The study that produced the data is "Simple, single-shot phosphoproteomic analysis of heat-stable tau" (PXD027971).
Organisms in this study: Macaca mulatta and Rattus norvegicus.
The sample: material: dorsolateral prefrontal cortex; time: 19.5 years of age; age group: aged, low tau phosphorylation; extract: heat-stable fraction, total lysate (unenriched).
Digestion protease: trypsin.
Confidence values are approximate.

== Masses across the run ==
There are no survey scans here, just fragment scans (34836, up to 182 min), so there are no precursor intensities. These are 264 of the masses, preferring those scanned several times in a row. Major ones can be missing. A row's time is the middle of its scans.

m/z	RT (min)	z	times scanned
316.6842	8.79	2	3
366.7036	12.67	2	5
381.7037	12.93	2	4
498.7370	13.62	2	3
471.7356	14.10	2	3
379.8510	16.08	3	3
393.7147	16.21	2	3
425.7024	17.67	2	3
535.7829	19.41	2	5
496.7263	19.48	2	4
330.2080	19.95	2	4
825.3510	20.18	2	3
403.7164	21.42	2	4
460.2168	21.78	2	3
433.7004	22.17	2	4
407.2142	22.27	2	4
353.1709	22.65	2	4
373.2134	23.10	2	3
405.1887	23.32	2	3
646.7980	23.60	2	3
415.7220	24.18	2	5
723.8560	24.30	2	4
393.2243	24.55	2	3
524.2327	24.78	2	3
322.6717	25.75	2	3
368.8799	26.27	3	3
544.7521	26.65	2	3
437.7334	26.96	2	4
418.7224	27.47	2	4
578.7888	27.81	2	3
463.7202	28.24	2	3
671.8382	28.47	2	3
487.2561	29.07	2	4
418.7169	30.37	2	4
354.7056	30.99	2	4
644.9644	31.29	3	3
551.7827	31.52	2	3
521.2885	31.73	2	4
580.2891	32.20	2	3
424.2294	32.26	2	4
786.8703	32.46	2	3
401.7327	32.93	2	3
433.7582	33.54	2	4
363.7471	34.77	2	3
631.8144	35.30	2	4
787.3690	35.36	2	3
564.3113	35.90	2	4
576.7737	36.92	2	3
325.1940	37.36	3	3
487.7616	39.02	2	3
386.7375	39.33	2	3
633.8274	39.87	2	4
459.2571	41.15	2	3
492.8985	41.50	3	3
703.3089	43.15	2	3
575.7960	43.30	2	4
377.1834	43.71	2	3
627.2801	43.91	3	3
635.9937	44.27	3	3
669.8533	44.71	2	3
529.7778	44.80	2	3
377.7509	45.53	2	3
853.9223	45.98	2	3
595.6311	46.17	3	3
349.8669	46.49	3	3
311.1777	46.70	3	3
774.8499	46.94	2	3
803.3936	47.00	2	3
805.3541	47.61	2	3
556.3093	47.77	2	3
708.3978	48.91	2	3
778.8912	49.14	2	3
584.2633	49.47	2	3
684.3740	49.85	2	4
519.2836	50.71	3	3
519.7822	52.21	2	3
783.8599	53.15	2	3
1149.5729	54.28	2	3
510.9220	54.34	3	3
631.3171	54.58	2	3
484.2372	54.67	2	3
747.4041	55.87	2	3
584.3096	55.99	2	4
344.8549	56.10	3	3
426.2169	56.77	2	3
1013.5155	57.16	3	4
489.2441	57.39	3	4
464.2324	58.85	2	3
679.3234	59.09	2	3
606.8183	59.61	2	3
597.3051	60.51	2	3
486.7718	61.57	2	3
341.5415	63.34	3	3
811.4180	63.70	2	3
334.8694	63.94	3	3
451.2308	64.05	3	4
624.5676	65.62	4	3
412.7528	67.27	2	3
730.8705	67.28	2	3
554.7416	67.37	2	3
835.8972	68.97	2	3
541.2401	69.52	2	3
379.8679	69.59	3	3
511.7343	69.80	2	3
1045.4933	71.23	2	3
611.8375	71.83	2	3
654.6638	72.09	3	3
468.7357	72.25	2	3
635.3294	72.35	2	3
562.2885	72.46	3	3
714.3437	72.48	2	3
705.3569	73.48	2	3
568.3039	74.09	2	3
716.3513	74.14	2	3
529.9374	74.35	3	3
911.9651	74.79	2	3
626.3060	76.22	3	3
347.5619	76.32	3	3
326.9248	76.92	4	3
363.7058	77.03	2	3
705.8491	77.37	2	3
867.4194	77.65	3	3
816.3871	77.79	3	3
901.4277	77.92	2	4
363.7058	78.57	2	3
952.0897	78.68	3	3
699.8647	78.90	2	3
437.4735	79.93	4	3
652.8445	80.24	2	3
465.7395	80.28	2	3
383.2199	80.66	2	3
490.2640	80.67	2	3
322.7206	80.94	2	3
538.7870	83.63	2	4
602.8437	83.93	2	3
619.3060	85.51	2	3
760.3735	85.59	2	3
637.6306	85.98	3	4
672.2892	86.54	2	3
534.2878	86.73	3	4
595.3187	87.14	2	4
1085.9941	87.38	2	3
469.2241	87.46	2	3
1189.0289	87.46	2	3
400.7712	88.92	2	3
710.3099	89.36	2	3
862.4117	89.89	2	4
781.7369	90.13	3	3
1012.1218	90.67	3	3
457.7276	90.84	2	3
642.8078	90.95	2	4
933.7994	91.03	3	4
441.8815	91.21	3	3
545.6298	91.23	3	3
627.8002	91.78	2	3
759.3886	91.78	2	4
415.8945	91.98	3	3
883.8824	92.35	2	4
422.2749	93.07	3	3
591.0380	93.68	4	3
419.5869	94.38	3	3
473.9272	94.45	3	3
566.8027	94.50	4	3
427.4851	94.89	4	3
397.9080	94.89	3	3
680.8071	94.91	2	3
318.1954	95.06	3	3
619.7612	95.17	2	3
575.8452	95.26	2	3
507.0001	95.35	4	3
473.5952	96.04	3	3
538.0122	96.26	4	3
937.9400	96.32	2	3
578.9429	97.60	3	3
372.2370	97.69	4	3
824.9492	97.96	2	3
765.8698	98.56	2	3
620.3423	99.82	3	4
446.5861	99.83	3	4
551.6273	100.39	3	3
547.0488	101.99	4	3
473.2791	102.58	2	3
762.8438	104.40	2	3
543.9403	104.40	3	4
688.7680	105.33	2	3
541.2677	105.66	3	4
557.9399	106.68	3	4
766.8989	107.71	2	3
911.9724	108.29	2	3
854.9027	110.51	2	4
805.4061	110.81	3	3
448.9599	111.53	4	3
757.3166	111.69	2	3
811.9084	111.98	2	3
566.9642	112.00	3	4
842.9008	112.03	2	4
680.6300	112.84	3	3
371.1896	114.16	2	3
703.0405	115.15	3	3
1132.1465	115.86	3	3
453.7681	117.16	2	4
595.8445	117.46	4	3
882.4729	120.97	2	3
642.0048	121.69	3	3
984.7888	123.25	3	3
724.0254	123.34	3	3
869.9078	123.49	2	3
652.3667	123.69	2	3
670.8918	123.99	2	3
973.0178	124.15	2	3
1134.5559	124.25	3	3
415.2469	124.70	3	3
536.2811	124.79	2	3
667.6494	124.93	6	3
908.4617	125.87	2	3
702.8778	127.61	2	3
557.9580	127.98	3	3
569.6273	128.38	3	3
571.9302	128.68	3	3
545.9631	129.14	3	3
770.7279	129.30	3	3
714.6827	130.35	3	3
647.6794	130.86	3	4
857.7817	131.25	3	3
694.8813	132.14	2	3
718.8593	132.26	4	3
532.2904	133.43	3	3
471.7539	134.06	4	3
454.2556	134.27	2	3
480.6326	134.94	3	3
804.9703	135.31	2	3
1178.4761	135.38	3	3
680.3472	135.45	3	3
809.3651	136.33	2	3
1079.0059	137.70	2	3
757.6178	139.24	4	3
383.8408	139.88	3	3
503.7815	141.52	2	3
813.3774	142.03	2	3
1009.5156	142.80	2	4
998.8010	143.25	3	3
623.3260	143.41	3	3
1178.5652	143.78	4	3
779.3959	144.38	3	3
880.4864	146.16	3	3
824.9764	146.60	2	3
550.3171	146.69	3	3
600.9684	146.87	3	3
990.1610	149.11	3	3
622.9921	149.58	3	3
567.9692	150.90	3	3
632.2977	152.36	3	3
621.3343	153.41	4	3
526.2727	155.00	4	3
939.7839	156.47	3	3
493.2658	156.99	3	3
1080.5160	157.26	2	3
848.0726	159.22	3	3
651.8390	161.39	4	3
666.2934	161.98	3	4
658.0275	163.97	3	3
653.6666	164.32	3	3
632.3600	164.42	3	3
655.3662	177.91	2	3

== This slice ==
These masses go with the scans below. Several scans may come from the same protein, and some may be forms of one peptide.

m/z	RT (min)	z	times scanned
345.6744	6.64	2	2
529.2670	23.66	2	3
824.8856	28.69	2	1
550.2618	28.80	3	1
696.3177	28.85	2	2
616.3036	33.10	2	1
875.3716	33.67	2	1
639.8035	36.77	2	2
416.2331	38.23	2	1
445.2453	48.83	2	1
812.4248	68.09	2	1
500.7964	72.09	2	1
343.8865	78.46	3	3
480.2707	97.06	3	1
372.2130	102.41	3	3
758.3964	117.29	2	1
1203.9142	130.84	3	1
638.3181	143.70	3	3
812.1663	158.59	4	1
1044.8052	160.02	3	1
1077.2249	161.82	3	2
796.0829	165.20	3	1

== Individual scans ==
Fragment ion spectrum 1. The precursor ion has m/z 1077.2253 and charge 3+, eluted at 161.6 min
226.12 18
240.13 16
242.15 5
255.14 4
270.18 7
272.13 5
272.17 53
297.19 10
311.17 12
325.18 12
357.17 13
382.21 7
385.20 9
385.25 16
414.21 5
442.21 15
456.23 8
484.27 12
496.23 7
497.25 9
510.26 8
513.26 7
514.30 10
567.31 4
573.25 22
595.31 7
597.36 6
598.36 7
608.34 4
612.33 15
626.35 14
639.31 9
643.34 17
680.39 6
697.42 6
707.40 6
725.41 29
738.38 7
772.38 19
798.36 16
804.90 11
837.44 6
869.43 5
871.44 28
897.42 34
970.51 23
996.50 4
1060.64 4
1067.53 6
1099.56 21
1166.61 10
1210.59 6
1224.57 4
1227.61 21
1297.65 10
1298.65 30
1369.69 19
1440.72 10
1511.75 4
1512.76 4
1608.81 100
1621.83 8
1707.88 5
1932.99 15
Assignments:
272.17  y2 +PR
385.25  y3 +I
514.30  y4 +E
643.34  y5 +E
772.38  y6 +E
871.44  y7 +V
970.51  y8 +V
1099.56  y9 +E
1227.61  y10 +Q
1298.65  y11 +A
1369.69  y12 +A
1440.72  y13 +A
1511.75  y14 +A
1608.81  y15 +P
804.90  y15²⁺
1707.88  y16 +V
1932.99  y19 +PGA
242.15  b2 +IQ
357.17  b3 +D
513.26  b5 +VG
626.35  b6 +L
725.41  b7 +V
1166.61  b12
1297.65  b13 +M
1621.83  b17
255.14  y2-NH3
1210.59  y10-NH3
496.23  b5-NH3
608.34  b6-H2O
707.40  b7-H2O
697.42  a7
226.12  internal PGA
240.13  internal PAA
270.18  internal VGL
311.17  internal PAAA
325.18  internal PGAV
382.21  internal PAAAA
385.20  internal DVGL
442.21  internal PMGGV
510.26  internal PAAAAQ
573.25  internal PMGGVM
1512.76  y14 M+1
Best candidate: IQDVGLVPMGGVMPGAVPAAAAQEVVEEEIPR
Confidence: high
Runners-up: none found
Protein: Mitochondrial dicarboxylate carrier (SLC25A10, F7H0R4)

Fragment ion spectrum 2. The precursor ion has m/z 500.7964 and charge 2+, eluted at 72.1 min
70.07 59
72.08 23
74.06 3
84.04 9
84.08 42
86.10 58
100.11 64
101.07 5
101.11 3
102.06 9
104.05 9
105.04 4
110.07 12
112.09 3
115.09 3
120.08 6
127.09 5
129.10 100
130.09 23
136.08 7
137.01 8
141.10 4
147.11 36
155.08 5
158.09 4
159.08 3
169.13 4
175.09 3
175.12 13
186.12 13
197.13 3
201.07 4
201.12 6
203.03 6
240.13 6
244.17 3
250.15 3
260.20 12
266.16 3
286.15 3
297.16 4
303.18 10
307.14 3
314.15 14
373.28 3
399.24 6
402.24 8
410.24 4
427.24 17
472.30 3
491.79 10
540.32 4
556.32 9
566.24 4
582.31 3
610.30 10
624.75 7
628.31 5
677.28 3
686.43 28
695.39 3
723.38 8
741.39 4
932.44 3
Assignments:
147.11  y1 +K
260.20  y2 +I
373.28  y3 +I
686.43  y6 +PCI
628.31  b6
741.39  b7 +I
129.10  y1-H2O
130.09  y1-NH3
297.16  b3-H2O
610.30  b6-H2O
723.38  b7-H2O
102.06  a1
159.08  a2
491.79  prec-H2O²⁺
314.15  internal PCI
427.24  internal PCII
540.32  internal PCIII
70.07  imm. P
84.04  imm. E-H2O
84.08  imm. K-NH3
86.10  imm. L/I
101.11  imm. K
Best candidate: EGKPCIIIK
Confidence: fairly high
Runners-up: none found
Protein: Sodium/potassium-transporting ATPase subunit beta (ATP1B1, F7GY84)

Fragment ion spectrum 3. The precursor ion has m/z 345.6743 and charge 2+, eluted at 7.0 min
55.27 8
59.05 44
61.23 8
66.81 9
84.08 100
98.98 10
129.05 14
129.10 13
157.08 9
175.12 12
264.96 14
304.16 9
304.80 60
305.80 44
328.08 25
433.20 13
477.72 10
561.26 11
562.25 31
Assignments:
562.25  y6
84.08  imm. K-NH3
Best candidate: KAASEAN
Confidence: low
Runners-up: none found
Protein: Olfactory receptor (EGK_06202, G7ND87), if the peptide is right

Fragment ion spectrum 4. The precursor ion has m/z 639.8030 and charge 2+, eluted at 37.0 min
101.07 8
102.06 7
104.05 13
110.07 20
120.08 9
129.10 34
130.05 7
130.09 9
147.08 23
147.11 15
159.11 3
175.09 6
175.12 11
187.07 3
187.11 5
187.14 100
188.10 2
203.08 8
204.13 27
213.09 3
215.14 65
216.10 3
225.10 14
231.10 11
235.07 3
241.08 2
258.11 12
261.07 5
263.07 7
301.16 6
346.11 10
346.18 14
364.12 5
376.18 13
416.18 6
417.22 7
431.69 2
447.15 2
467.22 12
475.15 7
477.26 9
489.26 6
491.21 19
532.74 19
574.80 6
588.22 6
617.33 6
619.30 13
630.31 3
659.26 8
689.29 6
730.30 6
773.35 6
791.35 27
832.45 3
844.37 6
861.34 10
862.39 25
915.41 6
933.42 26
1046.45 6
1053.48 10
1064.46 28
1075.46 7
Assignments:
147.11  y1 +K
204.13  y2 +G
376.18  y4 +GD
491.21  y5 +D
619.30  y6 +K
791.35  y8 +GD
862.39  y9 +A
431.69  y9²⁺
933.42  y10 +A
467.22  y10²⁺
1064.46  y11 +M
532.74  y11²⁺
215.14  b2 +TL
346.18  b3 +M
417.22  b4 +A
1075.46  b11
129.10  y1-H2O
130.09  y1-NH3
187.11  y2-NH3
773.35  y8-H2O
844.37  y9-H2O
915.41  y10-H2O
1046.45  y11-H2O
187.14  a2
175.09  internal MA-CO
203.08  internal MA
416.18  internal GDKD
104.05  imm. M
Best candidate: TLMAAGDKDGDGK
Confidence: high
Runners-up: none found
Protein: Parvalbumin (EGK_02999, A0A8J8YLY9)

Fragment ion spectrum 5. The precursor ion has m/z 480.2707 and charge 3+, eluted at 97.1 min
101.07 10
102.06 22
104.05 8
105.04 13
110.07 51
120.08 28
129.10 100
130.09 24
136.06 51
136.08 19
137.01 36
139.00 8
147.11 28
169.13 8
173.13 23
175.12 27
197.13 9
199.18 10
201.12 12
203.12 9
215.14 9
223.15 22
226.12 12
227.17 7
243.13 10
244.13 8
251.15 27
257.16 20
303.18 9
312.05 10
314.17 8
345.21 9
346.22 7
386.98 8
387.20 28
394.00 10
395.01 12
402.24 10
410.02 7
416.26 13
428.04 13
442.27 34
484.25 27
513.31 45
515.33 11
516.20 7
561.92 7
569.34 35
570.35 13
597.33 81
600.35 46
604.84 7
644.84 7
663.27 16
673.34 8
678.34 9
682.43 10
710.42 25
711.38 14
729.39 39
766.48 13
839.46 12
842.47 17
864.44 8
Assignments:
175.12  y1 +R
303.18  y2 +Q
416.26  y3 +L
513.31  y4 +P
257.16  y4²⁺
600.35  y5 +S
729.39  y6 +E
842.47  y7 +L
387.20  b3 +RTE
484.25  b4 +P
597.33  b5 +I
710.42  b6 +L
839.46  b7 +E
711.38  y6-H2O
569.34  a5
682.43  a6
101.07  imm. Q
102.06  imm. E
Best candidate: RTEPILESPLQR
Confidence: high
Runners-up: none found
Protein: non-specific serine/threonine protein kinase (EGK_11902, A0A8J8XY57)

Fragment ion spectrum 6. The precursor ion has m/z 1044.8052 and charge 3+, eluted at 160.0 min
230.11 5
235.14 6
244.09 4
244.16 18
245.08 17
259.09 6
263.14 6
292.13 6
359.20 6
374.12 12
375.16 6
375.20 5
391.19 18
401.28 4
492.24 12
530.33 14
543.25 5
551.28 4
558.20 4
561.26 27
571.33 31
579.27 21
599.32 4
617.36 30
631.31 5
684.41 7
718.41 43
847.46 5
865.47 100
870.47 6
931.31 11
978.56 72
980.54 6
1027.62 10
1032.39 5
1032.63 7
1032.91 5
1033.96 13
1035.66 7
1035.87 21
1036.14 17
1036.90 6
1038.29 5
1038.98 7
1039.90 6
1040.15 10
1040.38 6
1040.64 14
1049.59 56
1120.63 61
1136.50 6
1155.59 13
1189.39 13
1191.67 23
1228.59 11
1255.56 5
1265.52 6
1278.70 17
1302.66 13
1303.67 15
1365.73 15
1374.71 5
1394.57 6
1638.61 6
Assignments:
401.28  y3 +LLR
530.33  y4 +E
617.36  y5 +S
718.41  y6 +T
865.47  y7 +F
978.56  y8 +L
1049.59  y9 +A
1120.63  y10 +A
1191.67  y11 +A
1278.70  y12 +S
1365.73  y13 +S
263.14  b2 +VY
391.19  b3 +Q
492.24  b4 +T
579.27  b5 +S
1265.52  b11
1638.61  b14 +EDE
847.46  y7-H2O
561.26  b5-H2O
235.14  a2
230.11  internal QT
245.08  internal DE
259.09  internal EE
292.13  internal YQ
374.12  internal EDE
558.20  internal PTDED
Best candidate: VYQTSPTDEDEEDEESSAAALFTSELLR
Confidence: high
Runners-up: none found
Protein: non-specific serine/threonine protein kinase (EGK_11902, A0A8J8XY57)

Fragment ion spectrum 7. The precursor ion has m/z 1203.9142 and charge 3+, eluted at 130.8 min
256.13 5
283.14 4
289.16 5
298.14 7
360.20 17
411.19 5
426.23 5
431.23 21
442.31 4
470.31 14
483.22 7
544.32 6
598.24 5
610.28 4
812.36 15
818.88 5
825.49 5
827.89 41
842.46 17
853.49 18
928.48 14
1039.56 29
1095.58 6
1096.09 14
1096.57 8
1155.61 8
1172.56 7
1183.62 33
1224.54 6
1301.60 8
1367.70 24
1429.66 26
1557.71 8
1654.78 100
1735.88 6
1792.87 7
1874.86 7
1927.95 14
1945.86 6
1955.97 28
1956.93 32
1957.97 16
Assignments:
289.16  y2 +NR
360.20  y3 +A
431.23  y4 +A
544.32  y5 +L
928.48  y8 +QQQ
1172.56  y10 +DE
1301.60  y11 +E
1429.66  y13 +GA
1557.71  y15 +GA
1654.78  y16 +P
827.89  y16²⁺
1874.86  y18 +GY
470.31  b4
853.49  b8
1039.56  b9 +W
1096.57  b10 +G
1183.62  b11 +S
1367.70  b13 +PS
1735.88  b17
1792.87  b18 +G
1955.97  b19 +Y
818.88  y16-H2O²⁺
442.31  a4
825.49  a8
298.14  internal PEA
411.19  internal PSPE
426.23  internal LPNT
483.22  internal PGAGAE
Best candidate: RLSLPNTAWGSPSPEAAGYPGAGAEDEQQQLAANR
Confidence: high
Runners-up: none found
Protein: MTSS I-BAR domain containing 2 (MTSS2, A0A1D5QYL3)

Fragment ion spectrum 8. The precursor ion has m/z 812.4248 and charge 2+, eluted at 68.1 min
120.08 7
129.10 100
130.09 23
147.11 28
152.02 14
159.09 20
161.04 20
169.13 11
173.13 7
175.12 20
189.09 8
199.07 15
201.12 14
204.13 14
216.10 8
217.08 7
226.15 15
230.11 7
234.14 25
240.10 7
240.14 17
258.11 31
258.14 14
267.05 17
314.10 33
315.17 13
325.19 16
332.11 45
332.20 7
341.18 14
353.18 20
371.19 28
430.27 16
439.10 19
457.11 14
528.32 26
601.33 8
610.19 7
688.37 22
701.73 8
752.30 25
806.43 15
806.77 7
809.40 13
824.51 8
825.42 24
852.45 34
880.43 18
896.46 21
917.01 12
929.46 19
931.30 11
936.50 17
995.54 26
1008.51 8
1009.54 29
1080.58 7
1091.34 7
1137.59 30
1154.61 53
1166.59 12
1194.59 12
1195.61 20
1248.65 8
Assignments:
147.11  y1 +K
234.14  y2 +S
430.27  y4 +PV
601.33  y6 +GN
688.37  y7 +S
825.42  y8 +H
896.46  y9 +A
1009.54  y10 +L
1080.58  y11 +A
1137.59  y12 +G
258.14  b3 +GSL
936.50  b10
1194.59  b13 +SGN
129.10  y1-H2O
130.09  y1-NH3
1248.65  y13-NH3
240.14  b3-H2O
341.18  b4-H2O
1166.59  a13
Best candidate: GSLTQGALAHSGNPVSK
Confidence: high
Runners-up: none found
Protein: LIM and calponin homology domains 1 (LIMCH1, A0A1D5QBM7)

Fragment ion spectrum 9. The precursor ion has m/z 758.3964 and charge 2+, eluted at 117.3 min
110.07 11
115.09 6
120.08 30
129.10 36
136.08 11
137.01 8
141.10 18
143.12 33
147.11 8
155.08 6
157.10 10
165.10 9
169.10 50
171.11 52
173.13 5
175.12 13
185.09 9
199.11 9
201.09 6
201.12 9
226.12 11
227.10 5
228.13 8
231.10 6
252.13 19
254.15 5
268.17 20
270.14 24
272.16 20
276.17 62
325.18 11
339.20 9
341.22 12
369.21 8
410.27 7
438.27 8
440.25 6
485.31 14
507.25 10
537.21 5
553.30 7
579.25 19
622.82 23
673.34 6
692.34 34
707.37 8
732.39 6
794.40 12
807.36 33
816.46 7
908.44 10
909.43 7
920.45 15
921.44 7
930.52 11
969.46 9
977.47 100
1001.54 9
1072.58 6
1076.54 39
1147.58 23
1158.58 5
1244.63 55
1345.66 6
Assignments:
175.12  y1 +R
276.17  y2 +T
579.25  y5 +GMD
692.34  y6 +L
807.36  y7 +D
920.45  y8 +L
977.47  y9 +G
1076.54  y10 +V
1147.58  y11 +A
1244.63  y12 +P
622.82  y12²⁺
673.34  y13²⁺ +T
171.11  b2 +AV
369.21  b4 +TP
440.25  b5 +A
254.15  b3-H2O
143.12  a2
341.22  a4
129.10  internal VG-CO
141.10  internal PA-CO
157.10  internal VG
169.10  internal PA
173.13  internal VT-CO
199.11  internal TP
201.12  internal VT
228.13  internal AVG
252.13  internal TPA-H2O
268.17  internal PAV
270.14  internal TPA
325.18  internal PAVG
438.27  internal PAVGL
553.30  internal PAVGLD
Best candidate: AVTPAVGLDLGMDTR
Confidence: high
Runners-up: none found
Protein: Amphiphysin (AMPH, F7GZS4)

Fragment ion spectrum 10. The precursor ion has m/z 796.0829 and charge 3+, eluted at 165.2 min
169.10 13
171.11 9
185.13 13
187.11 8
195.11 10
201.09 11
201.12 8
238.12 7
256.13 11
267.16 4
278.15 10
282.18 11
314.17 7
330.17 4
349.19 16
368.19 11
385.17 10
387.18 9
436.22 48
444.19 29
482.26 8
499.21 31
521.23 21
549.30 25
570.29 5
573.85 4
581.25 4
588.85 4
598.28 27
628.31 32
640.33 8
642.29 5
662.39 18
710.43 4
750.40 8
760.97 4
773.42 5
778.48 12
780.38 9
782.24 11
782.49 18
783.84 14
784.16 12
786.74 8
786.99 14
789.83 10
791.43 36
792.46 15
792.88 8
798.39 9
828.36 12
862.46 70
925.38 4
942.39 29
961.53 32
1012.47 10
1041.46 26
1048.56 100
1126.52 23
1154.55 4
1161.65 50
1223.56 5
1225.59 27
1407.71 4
Assignments:
278.15  y2 +MK
349.19  y3 +A
436.22  y4 +S
549.30  y5 +I
662.39  y6 +L
791.43  y7 +E
862.46  y8 +A
961.53  y9 +V
1048.56  y10 +S
1161.65  y11 +I
185.13  b2 +LA
282.18  b3 +P
628.31  b7
1012.47  b11
1126.52  b12 +N
1225.59  b13 +V
773.42  y7-H2O
169.10  internal AP
171.11  internal VA
187.11  internal SV
201.09  internal AE
201.12  internal IS
238.12  internal PAS-H2O
256.13  internal PAS
314.17  internal AEL
385.17  internal PTGE
387.18  internal SVAE
444.19  internal PASGM
499.21  internal PTGEN
598.28  internal PTGENV
Best candidate: LAPASGMPTGENVISVAELISAMK
Confidence: high
Runners-up: none found
Protein: Mitochondrial proton/calcium exchanger protein (LETM1, H9FUB2)

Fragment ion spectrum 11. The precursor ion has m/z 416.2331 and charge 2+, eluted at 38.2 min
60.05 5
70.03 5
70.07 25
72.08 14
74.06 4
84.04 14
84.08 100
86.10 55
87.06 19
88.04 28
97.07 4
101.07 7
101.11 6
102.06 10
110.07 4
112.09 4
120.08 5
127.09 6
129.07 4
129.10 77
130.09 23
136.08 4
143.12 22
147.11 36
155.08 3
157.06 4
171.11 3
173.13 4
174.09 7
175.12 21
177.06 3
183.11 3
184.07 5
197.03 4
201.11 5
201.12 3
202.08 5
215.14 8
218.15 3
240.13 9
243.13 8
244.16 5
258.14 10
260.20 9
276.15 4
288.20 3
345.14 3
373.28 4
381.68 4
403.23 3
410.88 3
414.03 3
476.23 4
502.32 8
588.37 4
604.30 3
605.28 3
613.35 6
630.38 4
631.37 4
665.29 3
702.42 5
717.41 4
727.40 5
Assignments:
147.11  y1 +K
260.20  y2 +L
373.28  y3 +I
502.32  y4 +E
630.38  y5 +Q
717.41  y6 +S
202.08  b2 +NS
129.10  y1-H2O
130.09  y1-NH3
613.35  y5-NH3
184.07  b2-H2O
87.06  a1
174.09  a2
345.14  internal SQE
60.05  imm. S
84.04  imm. E-H2O
84.08  imm. K-NH3
86.10  imm. L/I
101.07  imm. Q
101.11  imm. K
102.06  imm. E
Best candidate: NSQEILK
Confidence: high
Runners-up: none found
Protein: LIM and calponin homology domains 1 (LIMCH1, A0A1D5QBM7)

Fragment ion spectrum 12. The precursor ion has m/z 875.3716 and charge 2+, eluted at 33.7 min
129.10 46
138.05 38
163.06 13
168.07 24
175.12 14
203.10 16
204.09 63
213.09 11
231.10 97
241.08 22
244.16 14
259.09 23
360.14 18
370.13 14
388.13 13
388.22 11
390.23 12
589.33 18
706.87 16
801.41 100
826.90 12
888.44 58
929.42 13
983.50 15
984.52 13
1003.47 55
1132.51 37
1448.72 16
Assignments:
390.23  y4
589.33  y6 +AQ
801.41  y8 +PD
888.44  y9 +S
1003.47  y10 +D
1132.51  y11 +E
231.10  b2 +TE
360.14  b3 +E
129.10  y1-H2O
213.09  b2-H2O
203.10  a2
241.08  internal EE-H2O
259.09  internal EE
370.13  internal EEE-H2O
388.13  internal EEE
Best candidate: TEEEEEDSPDAQTAAK
Confidence: high
Runners-up: none found
Protein: Regulator of G protein signaling 10 (RGS10, A0A5F7ZTS4)

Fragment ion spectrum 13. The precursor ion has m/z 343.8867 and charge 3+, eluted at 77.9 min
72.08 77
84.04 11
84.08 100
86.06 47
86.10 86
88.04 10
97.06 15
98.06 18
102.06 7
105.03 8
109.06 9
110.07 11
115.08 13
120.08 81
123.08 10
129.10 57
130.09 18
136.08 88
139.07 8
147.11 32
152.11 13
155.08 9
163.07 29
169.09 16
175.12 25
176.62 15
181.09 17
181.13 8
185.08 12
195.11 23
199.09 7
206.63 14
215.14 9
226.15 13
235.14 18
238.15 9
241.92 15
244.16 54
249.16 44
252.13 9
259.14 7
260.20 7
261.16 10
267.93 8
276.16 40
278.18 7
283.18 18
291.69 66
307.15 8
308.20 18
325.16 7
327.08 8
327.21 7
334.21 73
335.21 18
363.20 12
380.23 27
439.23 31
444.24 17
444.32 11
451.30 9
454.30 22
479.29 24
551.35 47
Assignments:
147.11  y1 +K
244.16  y2 +P
454.30  y4 +PL
551.35  y5 +P
283.18  b3 +KGP
380.23  b4 +P
479.29  b5 +V
129.10  y1-H2O
130.09  y1-NH3
226.15  y2-H2O
363.20  b4-NH3
451.30  a5
252.13  internal GPP
308.20  internal PPL
72.08  imm. V
84.08  imm. K-NH3
86.10  imm. L/I
Best candidate: KGPPVPPLPK
Confidence: high
Runners-up: none found
Protein: Amphiphysin (AMPH, F7GZS4)

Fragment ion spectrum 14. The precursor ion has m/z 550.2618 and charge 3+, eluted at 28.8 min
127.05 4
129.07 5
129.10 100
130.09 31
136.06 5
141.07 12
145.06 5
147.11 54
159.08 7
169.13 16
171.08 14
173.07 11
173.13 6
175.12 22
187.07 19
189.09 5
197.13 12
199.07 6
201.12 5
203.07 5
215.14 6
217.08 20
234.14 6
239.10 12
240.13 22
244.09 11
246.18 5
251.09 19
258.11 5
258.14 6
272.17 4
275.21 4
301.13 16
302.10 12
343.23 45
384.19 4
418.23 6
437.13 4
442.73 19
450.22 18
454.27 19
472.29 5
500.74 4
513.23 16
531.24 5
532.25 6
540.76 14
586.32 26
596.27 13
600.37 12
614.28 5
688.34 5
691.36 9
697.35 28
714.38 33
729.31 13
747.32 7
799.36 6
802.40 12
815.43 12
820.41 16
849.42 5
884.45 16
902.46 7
Assignments:
147.11  y1 +K
246.18  y2 +V
343.23  y3 +P
586.32  y5 +DQ
714.38  y6 +Q
815.43  y7 +T
902.46  y8 +S
258.14  b2 +EK
531.24  b5 +GSE
747.32  b7 +TD
129.10  y1-H2O
130.09  y1-NH3
454.27  y4-NH3
697.35  y6-NH3
884.45  y8-H2O
442.73  y8-H2O²⁺
240.13  b2-H2O
384.19  b4-H2O
513.23  b5-H2O
614.28  b6-H2O
729.31  b7-H2O
127.05  internal GS-H2O
145.06  internal GS
169.13  internal PV-CO
171.08  internal ST-H2O
189.09  internal ST
197.13  internal PV
199.07  internal SE-H2O
203.07  internal DS
217.08  internal SE
244.09  internal QD
Best candidate: EKGSETDSTQDQPVK
Confidence: high
Runners-up: none found
Protein: Glycylpeptide N-tetradecanoyltransferase (NMT1, A0A1D5QTZ0)

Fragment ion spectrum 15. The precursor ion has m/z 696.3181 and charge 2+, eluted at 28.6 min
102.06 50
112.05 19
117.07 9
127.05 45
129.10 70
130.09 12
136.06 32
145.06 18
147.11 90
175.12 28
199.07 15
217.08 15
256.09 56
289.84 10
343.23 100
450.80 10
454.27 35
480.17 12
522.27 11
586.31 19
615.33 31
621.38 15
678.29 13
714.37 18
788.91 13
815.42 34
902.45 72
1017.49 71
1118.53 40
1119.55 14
Relative to scan 14, the neutral mass is about 257.14 Da lighter. The peaks in common include scan 14's y1, y3, y5, y6, y7 and y8.
Assignments:
147.11  y1 +K
343.23  y3 +PV
586.31  y5 +DQ
714.37  y6 +Q
815.42  y7 +T
902.45  y8 +S
1017.49  y9 +D
1118.53  y10 +T
145.06  b2 +GS
129.10  y1-H2O
130.09  y1-NH3
454.27  y4-NH3
127.05  b2-H2O
256.09  b3-H2O
117.07  a2
199.07  internal SE-H2O
217.08  internal SE
102.06  imm. E
Best candidate: GSETDSTQDQPVK
Confidence: high
Runners-up: none found
Protein: Glycylpeptide N-tetradecanoyltransferase (NMT1, A0A1D5QTZ0)

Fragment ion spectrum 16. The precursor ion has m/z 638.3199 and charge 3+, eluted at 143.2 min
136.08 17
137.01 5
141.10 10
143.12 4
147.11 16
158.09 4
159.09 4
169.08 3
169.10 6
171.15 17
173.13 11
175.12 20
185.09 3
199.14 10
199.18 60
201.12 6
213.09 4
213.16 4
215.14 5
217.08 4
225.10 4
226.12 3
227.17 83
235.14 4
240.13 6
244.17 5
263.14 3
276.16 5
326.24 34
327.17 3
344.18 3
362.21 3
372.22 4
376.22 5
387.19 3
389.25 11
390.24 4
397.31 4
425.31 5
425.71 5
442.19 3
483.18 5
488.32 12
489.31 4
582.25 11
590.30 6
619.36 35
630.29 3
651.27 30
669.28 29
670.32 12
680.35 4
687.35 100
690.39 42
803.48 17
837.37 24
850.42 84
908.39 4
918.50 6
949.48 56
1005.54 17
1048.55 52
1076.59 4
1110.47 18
Assignments:
175.12  y1 +R
276.16  y2 +T
389.25  y3 +L
488.32  y4 +V
619.36  y5 +M
690.39  y6 +A
803.48  y7 +L
918.50  y8 +D
1005.54  y9 +S
1076.59  y10 +A
225.10  b2 +HS
483.18  b4 +EE
582.25  b5 +V
669.28  b6 +S
837.37  b8 +PA
1110.47  b11 +ASD
158.09  y1-NH3
372.22  y3-NH3
651.27  b6-H2O
240.13  internal PAA
327.17  internal SPAA
387.19  internal ASDL
442.19  internal PAASD
Best candidate: HSEEVSPAASDLAMVLTR
Confidence: high
Runners-up: none found
Protein: MTSS I-BAR domain containing 2 (MTSS2, A0A1D5QYL3)
Probably mixed in: LLVVYPWTQR, charge 2, m/z 637.87; its peaks: b2 227.17, b3 326.24, b4 425.31, y4 590.30, y5 687.35, y6 850.42, y7 949.48, y8 1048.55

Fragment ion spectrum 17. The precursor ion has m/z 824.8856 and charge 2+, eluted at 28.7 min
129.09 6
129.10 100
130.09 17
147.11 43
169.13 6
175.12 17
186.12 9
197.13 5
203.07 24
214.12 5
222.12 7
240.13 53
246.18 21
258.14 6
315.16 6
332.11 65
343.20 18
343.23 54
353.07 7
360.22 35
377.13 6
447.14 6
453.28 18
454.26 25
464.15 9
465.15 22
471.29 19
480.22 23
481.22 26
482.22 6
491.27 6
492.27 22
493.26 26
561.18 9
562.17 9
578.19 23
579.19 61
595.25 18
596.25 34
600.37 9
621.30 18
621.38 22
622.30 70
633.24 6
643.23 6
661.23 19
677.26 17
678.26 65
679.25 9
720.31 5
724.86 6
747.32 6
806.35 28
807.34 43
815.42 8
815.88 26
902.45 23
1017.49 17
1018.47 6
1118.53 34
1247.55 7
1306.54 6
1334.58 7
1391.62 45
Same neutral mass as scan 14, in a different charge state and at about the same time. The peaks in common include scan 14's b2, b7, y1, y2, y3, y7 and y8.
Assignments:
147.11  y1 +K
246.18  y2 +V
343.23  y3 +P
471.29  y4 +Q
815.42  y7 +TQD
902.45  y8 +S
1017.49  y9 +D
1118.53  y10 +T
1391.62  y13 +GSE
258.14  b2 +EK
315.16  b3 +G
747.32  b7
1306.54  b12
129.10  y1-H2O
130.09  y1-NH3
453.28  y4-H2O
454.26  y4-NH3
240.13  b2-H2O
815.88  prec-H2O²⁺
Best candidate: EKGSETDSTQDQPVK
Confidence: high
Runners-up: none found
Protein: Glycylpeptide N-tetradecanoyltransferase (NMT1, A0A1D5QTZ0)

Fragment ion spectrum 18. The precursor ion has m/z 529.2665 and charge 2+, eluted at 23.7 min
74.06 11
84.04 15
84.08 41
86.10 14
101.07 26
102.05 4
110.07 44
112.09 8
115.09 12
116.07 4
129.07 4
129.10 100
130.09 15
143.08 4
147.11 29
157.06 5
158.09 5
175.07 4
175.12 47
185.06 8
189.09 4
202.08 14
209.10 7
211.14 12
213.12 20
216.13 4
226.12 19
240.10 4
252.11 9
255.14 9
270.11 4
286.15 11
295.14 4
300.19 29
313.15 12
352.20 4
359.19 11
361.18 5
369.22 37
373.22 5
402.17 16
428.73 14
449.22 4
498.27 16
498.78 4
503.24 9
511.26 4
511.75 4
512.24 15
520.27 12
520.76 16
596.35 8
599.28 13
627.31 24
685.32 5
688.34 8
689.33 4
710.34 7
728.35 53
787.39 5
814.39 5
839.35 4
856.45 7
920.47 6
Assignments:
175.12  y1 +R
369.22  y3 +PP
498.27  y4 +E
627.31  y5 +E
728.35  y6 +T
856.45  y7 +K
428.73  y7²⁺
202.08  b2 +SN
158.09  y1-NH3
255.14  y2-NH3
352.20  y3-NH3
710.34  y6-H2O
185.06  b2-NH3
313.15  b3-NH3
359.19  internal KTE
74.06  imm. T
84.04  imm. E-H2O
84.08  imm. K-NH3
102.05  imm. E
112.09  imm. R-NH3
Best candidate: SNKTEEPPR
Confidence: high
Runners-up: none found
Protein: Protein preY, mitochondrial (PIGY, A0A5F8AR87)

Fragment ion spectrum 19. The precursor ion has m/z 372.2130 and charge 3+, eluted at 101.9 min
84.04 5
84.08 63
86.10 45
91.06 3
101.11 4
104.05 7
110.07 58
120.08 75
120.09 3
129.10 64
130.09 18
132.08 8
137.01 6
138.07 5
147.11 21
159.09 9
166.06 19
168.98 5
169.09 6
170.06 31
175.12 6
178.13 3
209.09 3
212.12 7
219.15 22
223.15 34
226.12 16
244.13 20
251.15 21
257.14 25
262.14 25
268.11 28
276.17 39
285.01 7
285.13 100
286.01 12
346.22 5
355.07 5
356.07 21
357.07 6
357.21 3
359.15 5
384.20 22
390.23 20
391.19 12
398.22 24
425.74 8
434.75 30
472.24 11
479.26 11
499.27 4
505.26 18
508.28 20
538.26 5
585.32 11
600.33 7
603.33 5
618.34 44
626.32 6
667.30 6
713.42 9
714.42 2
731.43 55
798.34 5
Assignments:
147.11  y1 +K
262.14  y2 +D
390.23  y3 +K
505.26  y4 +D
618.34  y5 +L
731.43  y6 +I
434.75  y7²⁺ +H
508.28  y8²⁺ +F
384.20  b3 +VFH
129.10  y1-H2O
130.09  y1-NH3
244.13  y2-H2O
600.33  y5-H2O
713.42  y6-H2O
357.21  y6-H2O²⁺
425.74  y7-H2O²⁺
499.27  y8-H2O²⁺
219.15  a2
223.15  internal HI-CO
251.15  internal HI
257.14  internal FH-CO
285.13  internal FH
359.15  internal DKD
398.22  internal FHI
472.24  internal LDKD
479.26  internal HILD
84.08  imm. K-NH3
86.10  imm. L/I
101.11  imm. K
110.07  imm. H
120.08  imm. F
Best candidate: VFHILDKDK
Confidence: high
Runners-up: none found
Protein: Parvalbumin (EGK_02999, A0A8J8YLY9)

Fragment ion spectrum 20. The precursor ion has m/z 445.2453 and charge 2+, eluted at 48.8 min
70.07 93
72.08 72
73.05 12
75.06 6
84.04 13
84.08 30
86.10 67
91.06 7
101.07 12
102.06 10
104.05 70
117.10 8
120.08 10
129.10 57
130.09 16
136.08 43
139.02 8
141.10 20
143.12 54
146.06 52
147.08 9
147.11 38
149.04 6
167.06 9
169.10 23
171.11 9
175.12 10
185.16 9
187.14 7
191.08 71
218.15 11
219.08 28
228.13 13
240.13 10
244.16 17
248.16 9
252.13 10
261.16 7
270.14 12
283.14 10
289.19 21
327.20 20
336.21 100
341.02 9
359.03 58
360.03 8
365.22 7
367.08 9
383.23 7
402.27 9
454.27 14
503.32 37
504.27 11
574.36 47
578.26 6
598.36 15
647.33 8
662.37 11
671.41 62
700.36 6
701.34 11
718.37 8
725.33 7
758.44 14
Assignments:
147.11  y1 +K
218.15  y2 +A
289.19  y3 +A
402.27  y4 +I
574.36  y6 +AT
671.41  y7 +P
336.21  y7²⁺
758.44  y8 +S
219.08  b2 +MS
129.10  y1-H2O
130.09  y1-NH3
327.20  y7-H2O²⁺
191.08  a2
141.10  internal PA-CO
169.10  internal PA
252.13  internal PAT-H2O
270.14  internal PAT
383.23  internal PATI
454.27  internal PATIA
70.07  imm. P
84.08  imm. K-NH3
86.10  imm. L/I
104.05  imm. M
Best candidate: MSPATIAAK
Confidence: high
Runners-up: none found
Protein: MTSS I-BAR domain containing 2 (MTSS2, A0A1D5QYL3)

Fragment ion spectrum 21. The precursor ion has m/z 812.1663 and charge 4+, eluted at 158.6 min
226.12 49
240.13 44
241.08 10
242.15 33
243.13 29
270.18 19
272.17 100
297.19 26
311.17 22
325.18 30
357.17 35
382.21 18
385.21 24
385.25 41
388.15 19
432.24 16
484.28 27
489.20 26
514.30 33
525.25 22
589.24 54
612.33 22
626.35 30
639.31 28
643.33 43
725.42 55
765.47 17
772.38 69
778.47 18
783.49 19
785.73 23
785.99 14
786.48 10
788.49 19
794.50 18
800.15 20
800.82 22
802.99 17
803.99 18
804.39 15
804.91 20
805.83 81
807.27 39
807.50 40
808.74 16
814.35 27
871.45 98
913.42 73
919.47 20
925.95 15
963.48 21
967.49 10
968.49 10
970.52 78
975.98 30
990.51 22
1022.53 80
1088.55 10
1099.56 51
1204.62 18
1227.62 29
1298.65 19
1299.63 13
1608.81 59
Compared with scan 1, the neutral mass is about 15.98 Da heavier. The peaks in common include that scan's y6, y7, y8, y9, y10, y11, y15 and y15²⁺.
Assignments:
272.17  y2 +PR
385.25  y3 +I
514.30  y4 +E
643.33  y5 +E
772.38  y6 +E
871.45  y7 +V
970.52  y8 +V
1099.56  y9 +E
1227.62  y10 +Q
1298.65  y11 +A
1608.81  y15
804.91  y15²⁺
242.15  b2 +IQ
357.17  b3 +D
626.35  b6 +VGL
725.42  b7 +V
226.12  internal PGA
240.13  internal PAA
270.18  internal VGL
311.17  internal PAAA
325.18  internal PGAV
382.21  internal PAAAA
385.21  internal DVGL
589.24  internal PMGGVM(+15.99)
Best candidate: IQDVGLVPMGGVM(+15.99)PGAVPAAAAQEVVEEEIPR
Confidence: low
Runners-up: IQDVGLVPM(+15.99)GGVMPGAVPAAAAQEVVEEEIPR (very low)
The peaks do not settle the modification site.
Protein: Mitochondrial dicarboxylate carrier (SLC25A10, F7H0R4)

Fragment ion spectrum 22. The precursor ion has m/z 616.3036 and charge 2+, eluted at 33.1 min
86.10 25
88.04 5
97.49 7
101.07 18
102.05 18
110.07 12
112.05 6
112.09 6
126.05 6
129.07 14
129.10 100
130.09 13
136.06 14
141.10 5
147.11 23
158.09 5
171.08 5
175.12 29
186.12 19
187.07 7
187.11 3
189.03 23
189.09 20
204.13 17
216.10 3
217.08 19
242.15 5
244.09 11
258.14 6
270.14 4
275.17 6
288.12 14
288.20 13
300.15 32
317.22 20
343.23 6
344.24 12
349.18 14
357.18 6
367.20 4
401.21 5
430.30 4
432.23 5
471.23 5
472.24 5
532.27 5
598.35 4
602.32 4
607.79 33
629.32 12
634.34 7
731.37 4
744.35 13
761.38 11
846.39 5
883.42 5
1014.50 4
Assignments:
175.12  y1 +R
401.21  y3 +PE
629.32  y5 +VE
744.35  y6 +D
472.24  y8²⁺ +AK
1014.50  y9 +A
217.08  b2 +SE
288.12  b3 +A
158.09  y1-NH3
189.09  a2
88.04  imm. D
102.05  imm. E
112.09  imm. R-NH3
Best candidate: SEAAKDVEPER with an M+1 precursor
Confidence: high
Runners-up: none found
Protein: Mitochondrial proton/calcium exchanger protein (LETM1, H9FUB2)

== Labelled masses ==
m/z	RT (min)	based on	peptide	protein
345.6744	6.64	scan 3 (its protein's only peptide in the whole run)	KAASEAN (uncertain)	Olfactory receptor (G7ND87), if the peptide is right (rests on one peptide)
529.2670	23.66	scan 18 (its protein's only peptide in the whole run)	SNKTEEPPR	PIGY (rests on one peptide)
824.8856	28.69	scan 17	EKGSETDSTQDQPVK	NMT1
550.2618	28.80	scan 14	EKGSETDSTQDQPVK	NMT1
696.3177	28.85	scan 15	GSETDSTQDQPVK	NMT1
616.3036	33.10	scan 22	SEAAKDVEPER with an M+1 precursor	LETM1
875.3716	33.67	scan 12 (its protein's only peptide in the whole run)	TEEEEEDSPDAQTAAK	RGS10 (rests on one peptide)
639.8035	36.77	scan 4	TLMAAGDKDGDGK	Parvalbumin (A0A8J8YLY9)
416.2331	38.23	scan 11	NSQEILK	LIMCH1
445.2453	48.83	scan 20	MSPATIAAK	MTSS2
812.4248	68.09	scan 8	GSLTQGALAHSGNPVSK	LIMCH1
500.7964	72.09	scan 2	EGKPCIIIK	ATP1B1
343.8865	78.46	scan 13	KGPPVPPLPK	AMPH
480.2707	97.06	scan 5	RTEPILESPLQR	non-specific serine/threonine protein kinase (A0A8J8XY57)
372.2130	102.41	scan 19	VFHILDKDK	Parvalbumin (A0A8J8YLY9)
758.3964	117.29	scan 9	AVTPAVGLDLGMDTR	AMPH
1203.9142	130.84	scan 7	RLSLPNTAWGSPSPEAAGYPGAGAEDEQQQLAANR	MTSS2
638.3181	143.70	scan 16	HSEEVSPAASDLAMVLTR	MTSS2
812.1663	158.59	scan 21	IQDVGLVPMGGVM(+15.99)PGAVPAAAAQEVVEEEIPR (site uncertain)	SLC25A10
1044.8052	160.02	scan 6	VYQTSPTDEDEEDEESSAAALFTSELLR	non-specific serine/threonine protein kinase (A0A8J8XY57)
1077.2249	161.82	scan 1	IQDVGLVPMGGVMPGAVPAAAAQEVVEEEIPR	SLC25A10
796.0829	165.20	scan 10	LAPASGMPTGENVISVAELISAMK	LETM1

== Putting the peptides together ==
- Scans 4 and 19: 2 peptides of Parvalbumin (EGK_02999, A0A8J8YLY9). These scans cover residues 47-55 and 85-97 of its 110 residues.
- Scans 5 and 6: 2 peptides of non-specific serine/threonine protein kinase (EGK_11902, A0A8J8XY57). These scans cover residues 713-724 and 980-1007 of its 1359 residues.
- Scans 7, 16 and 20: 3 peptides of MTSS I-BAR domain containing 2 (MTSS2, A0A1D5QYL3). These scans cover residues 534-560 and 739-773 of its 849 residues.
- Scans 8 and 11: 2 peptides of LIM and calponin homology domains 1 (LIMCH1, A0A1D5QBM7). These scans cover residues 1090-1096 and 1465-1481 of its 1687 residues.
- Scans 9 and 13: 2 peptides of Amphiphysin (AMPH, F7GZS4). These scans cover residues 299-308 and 443-457 of its 694 residues.
- Scans 10 and 22: 2 peptides of Mitochondrial proton/calcium exchanger protein (LETM1, H9FUB2). These scans cover residues 489-499 and 635-658 of its 739 residues.
- Scans 14, 15 and 17: 2 peptides of Glycylpeptide N-tetradecanoyltransferase (NMT1, A0A1D5QTZ0). These scans cover residues 198-212 of its 628 residues.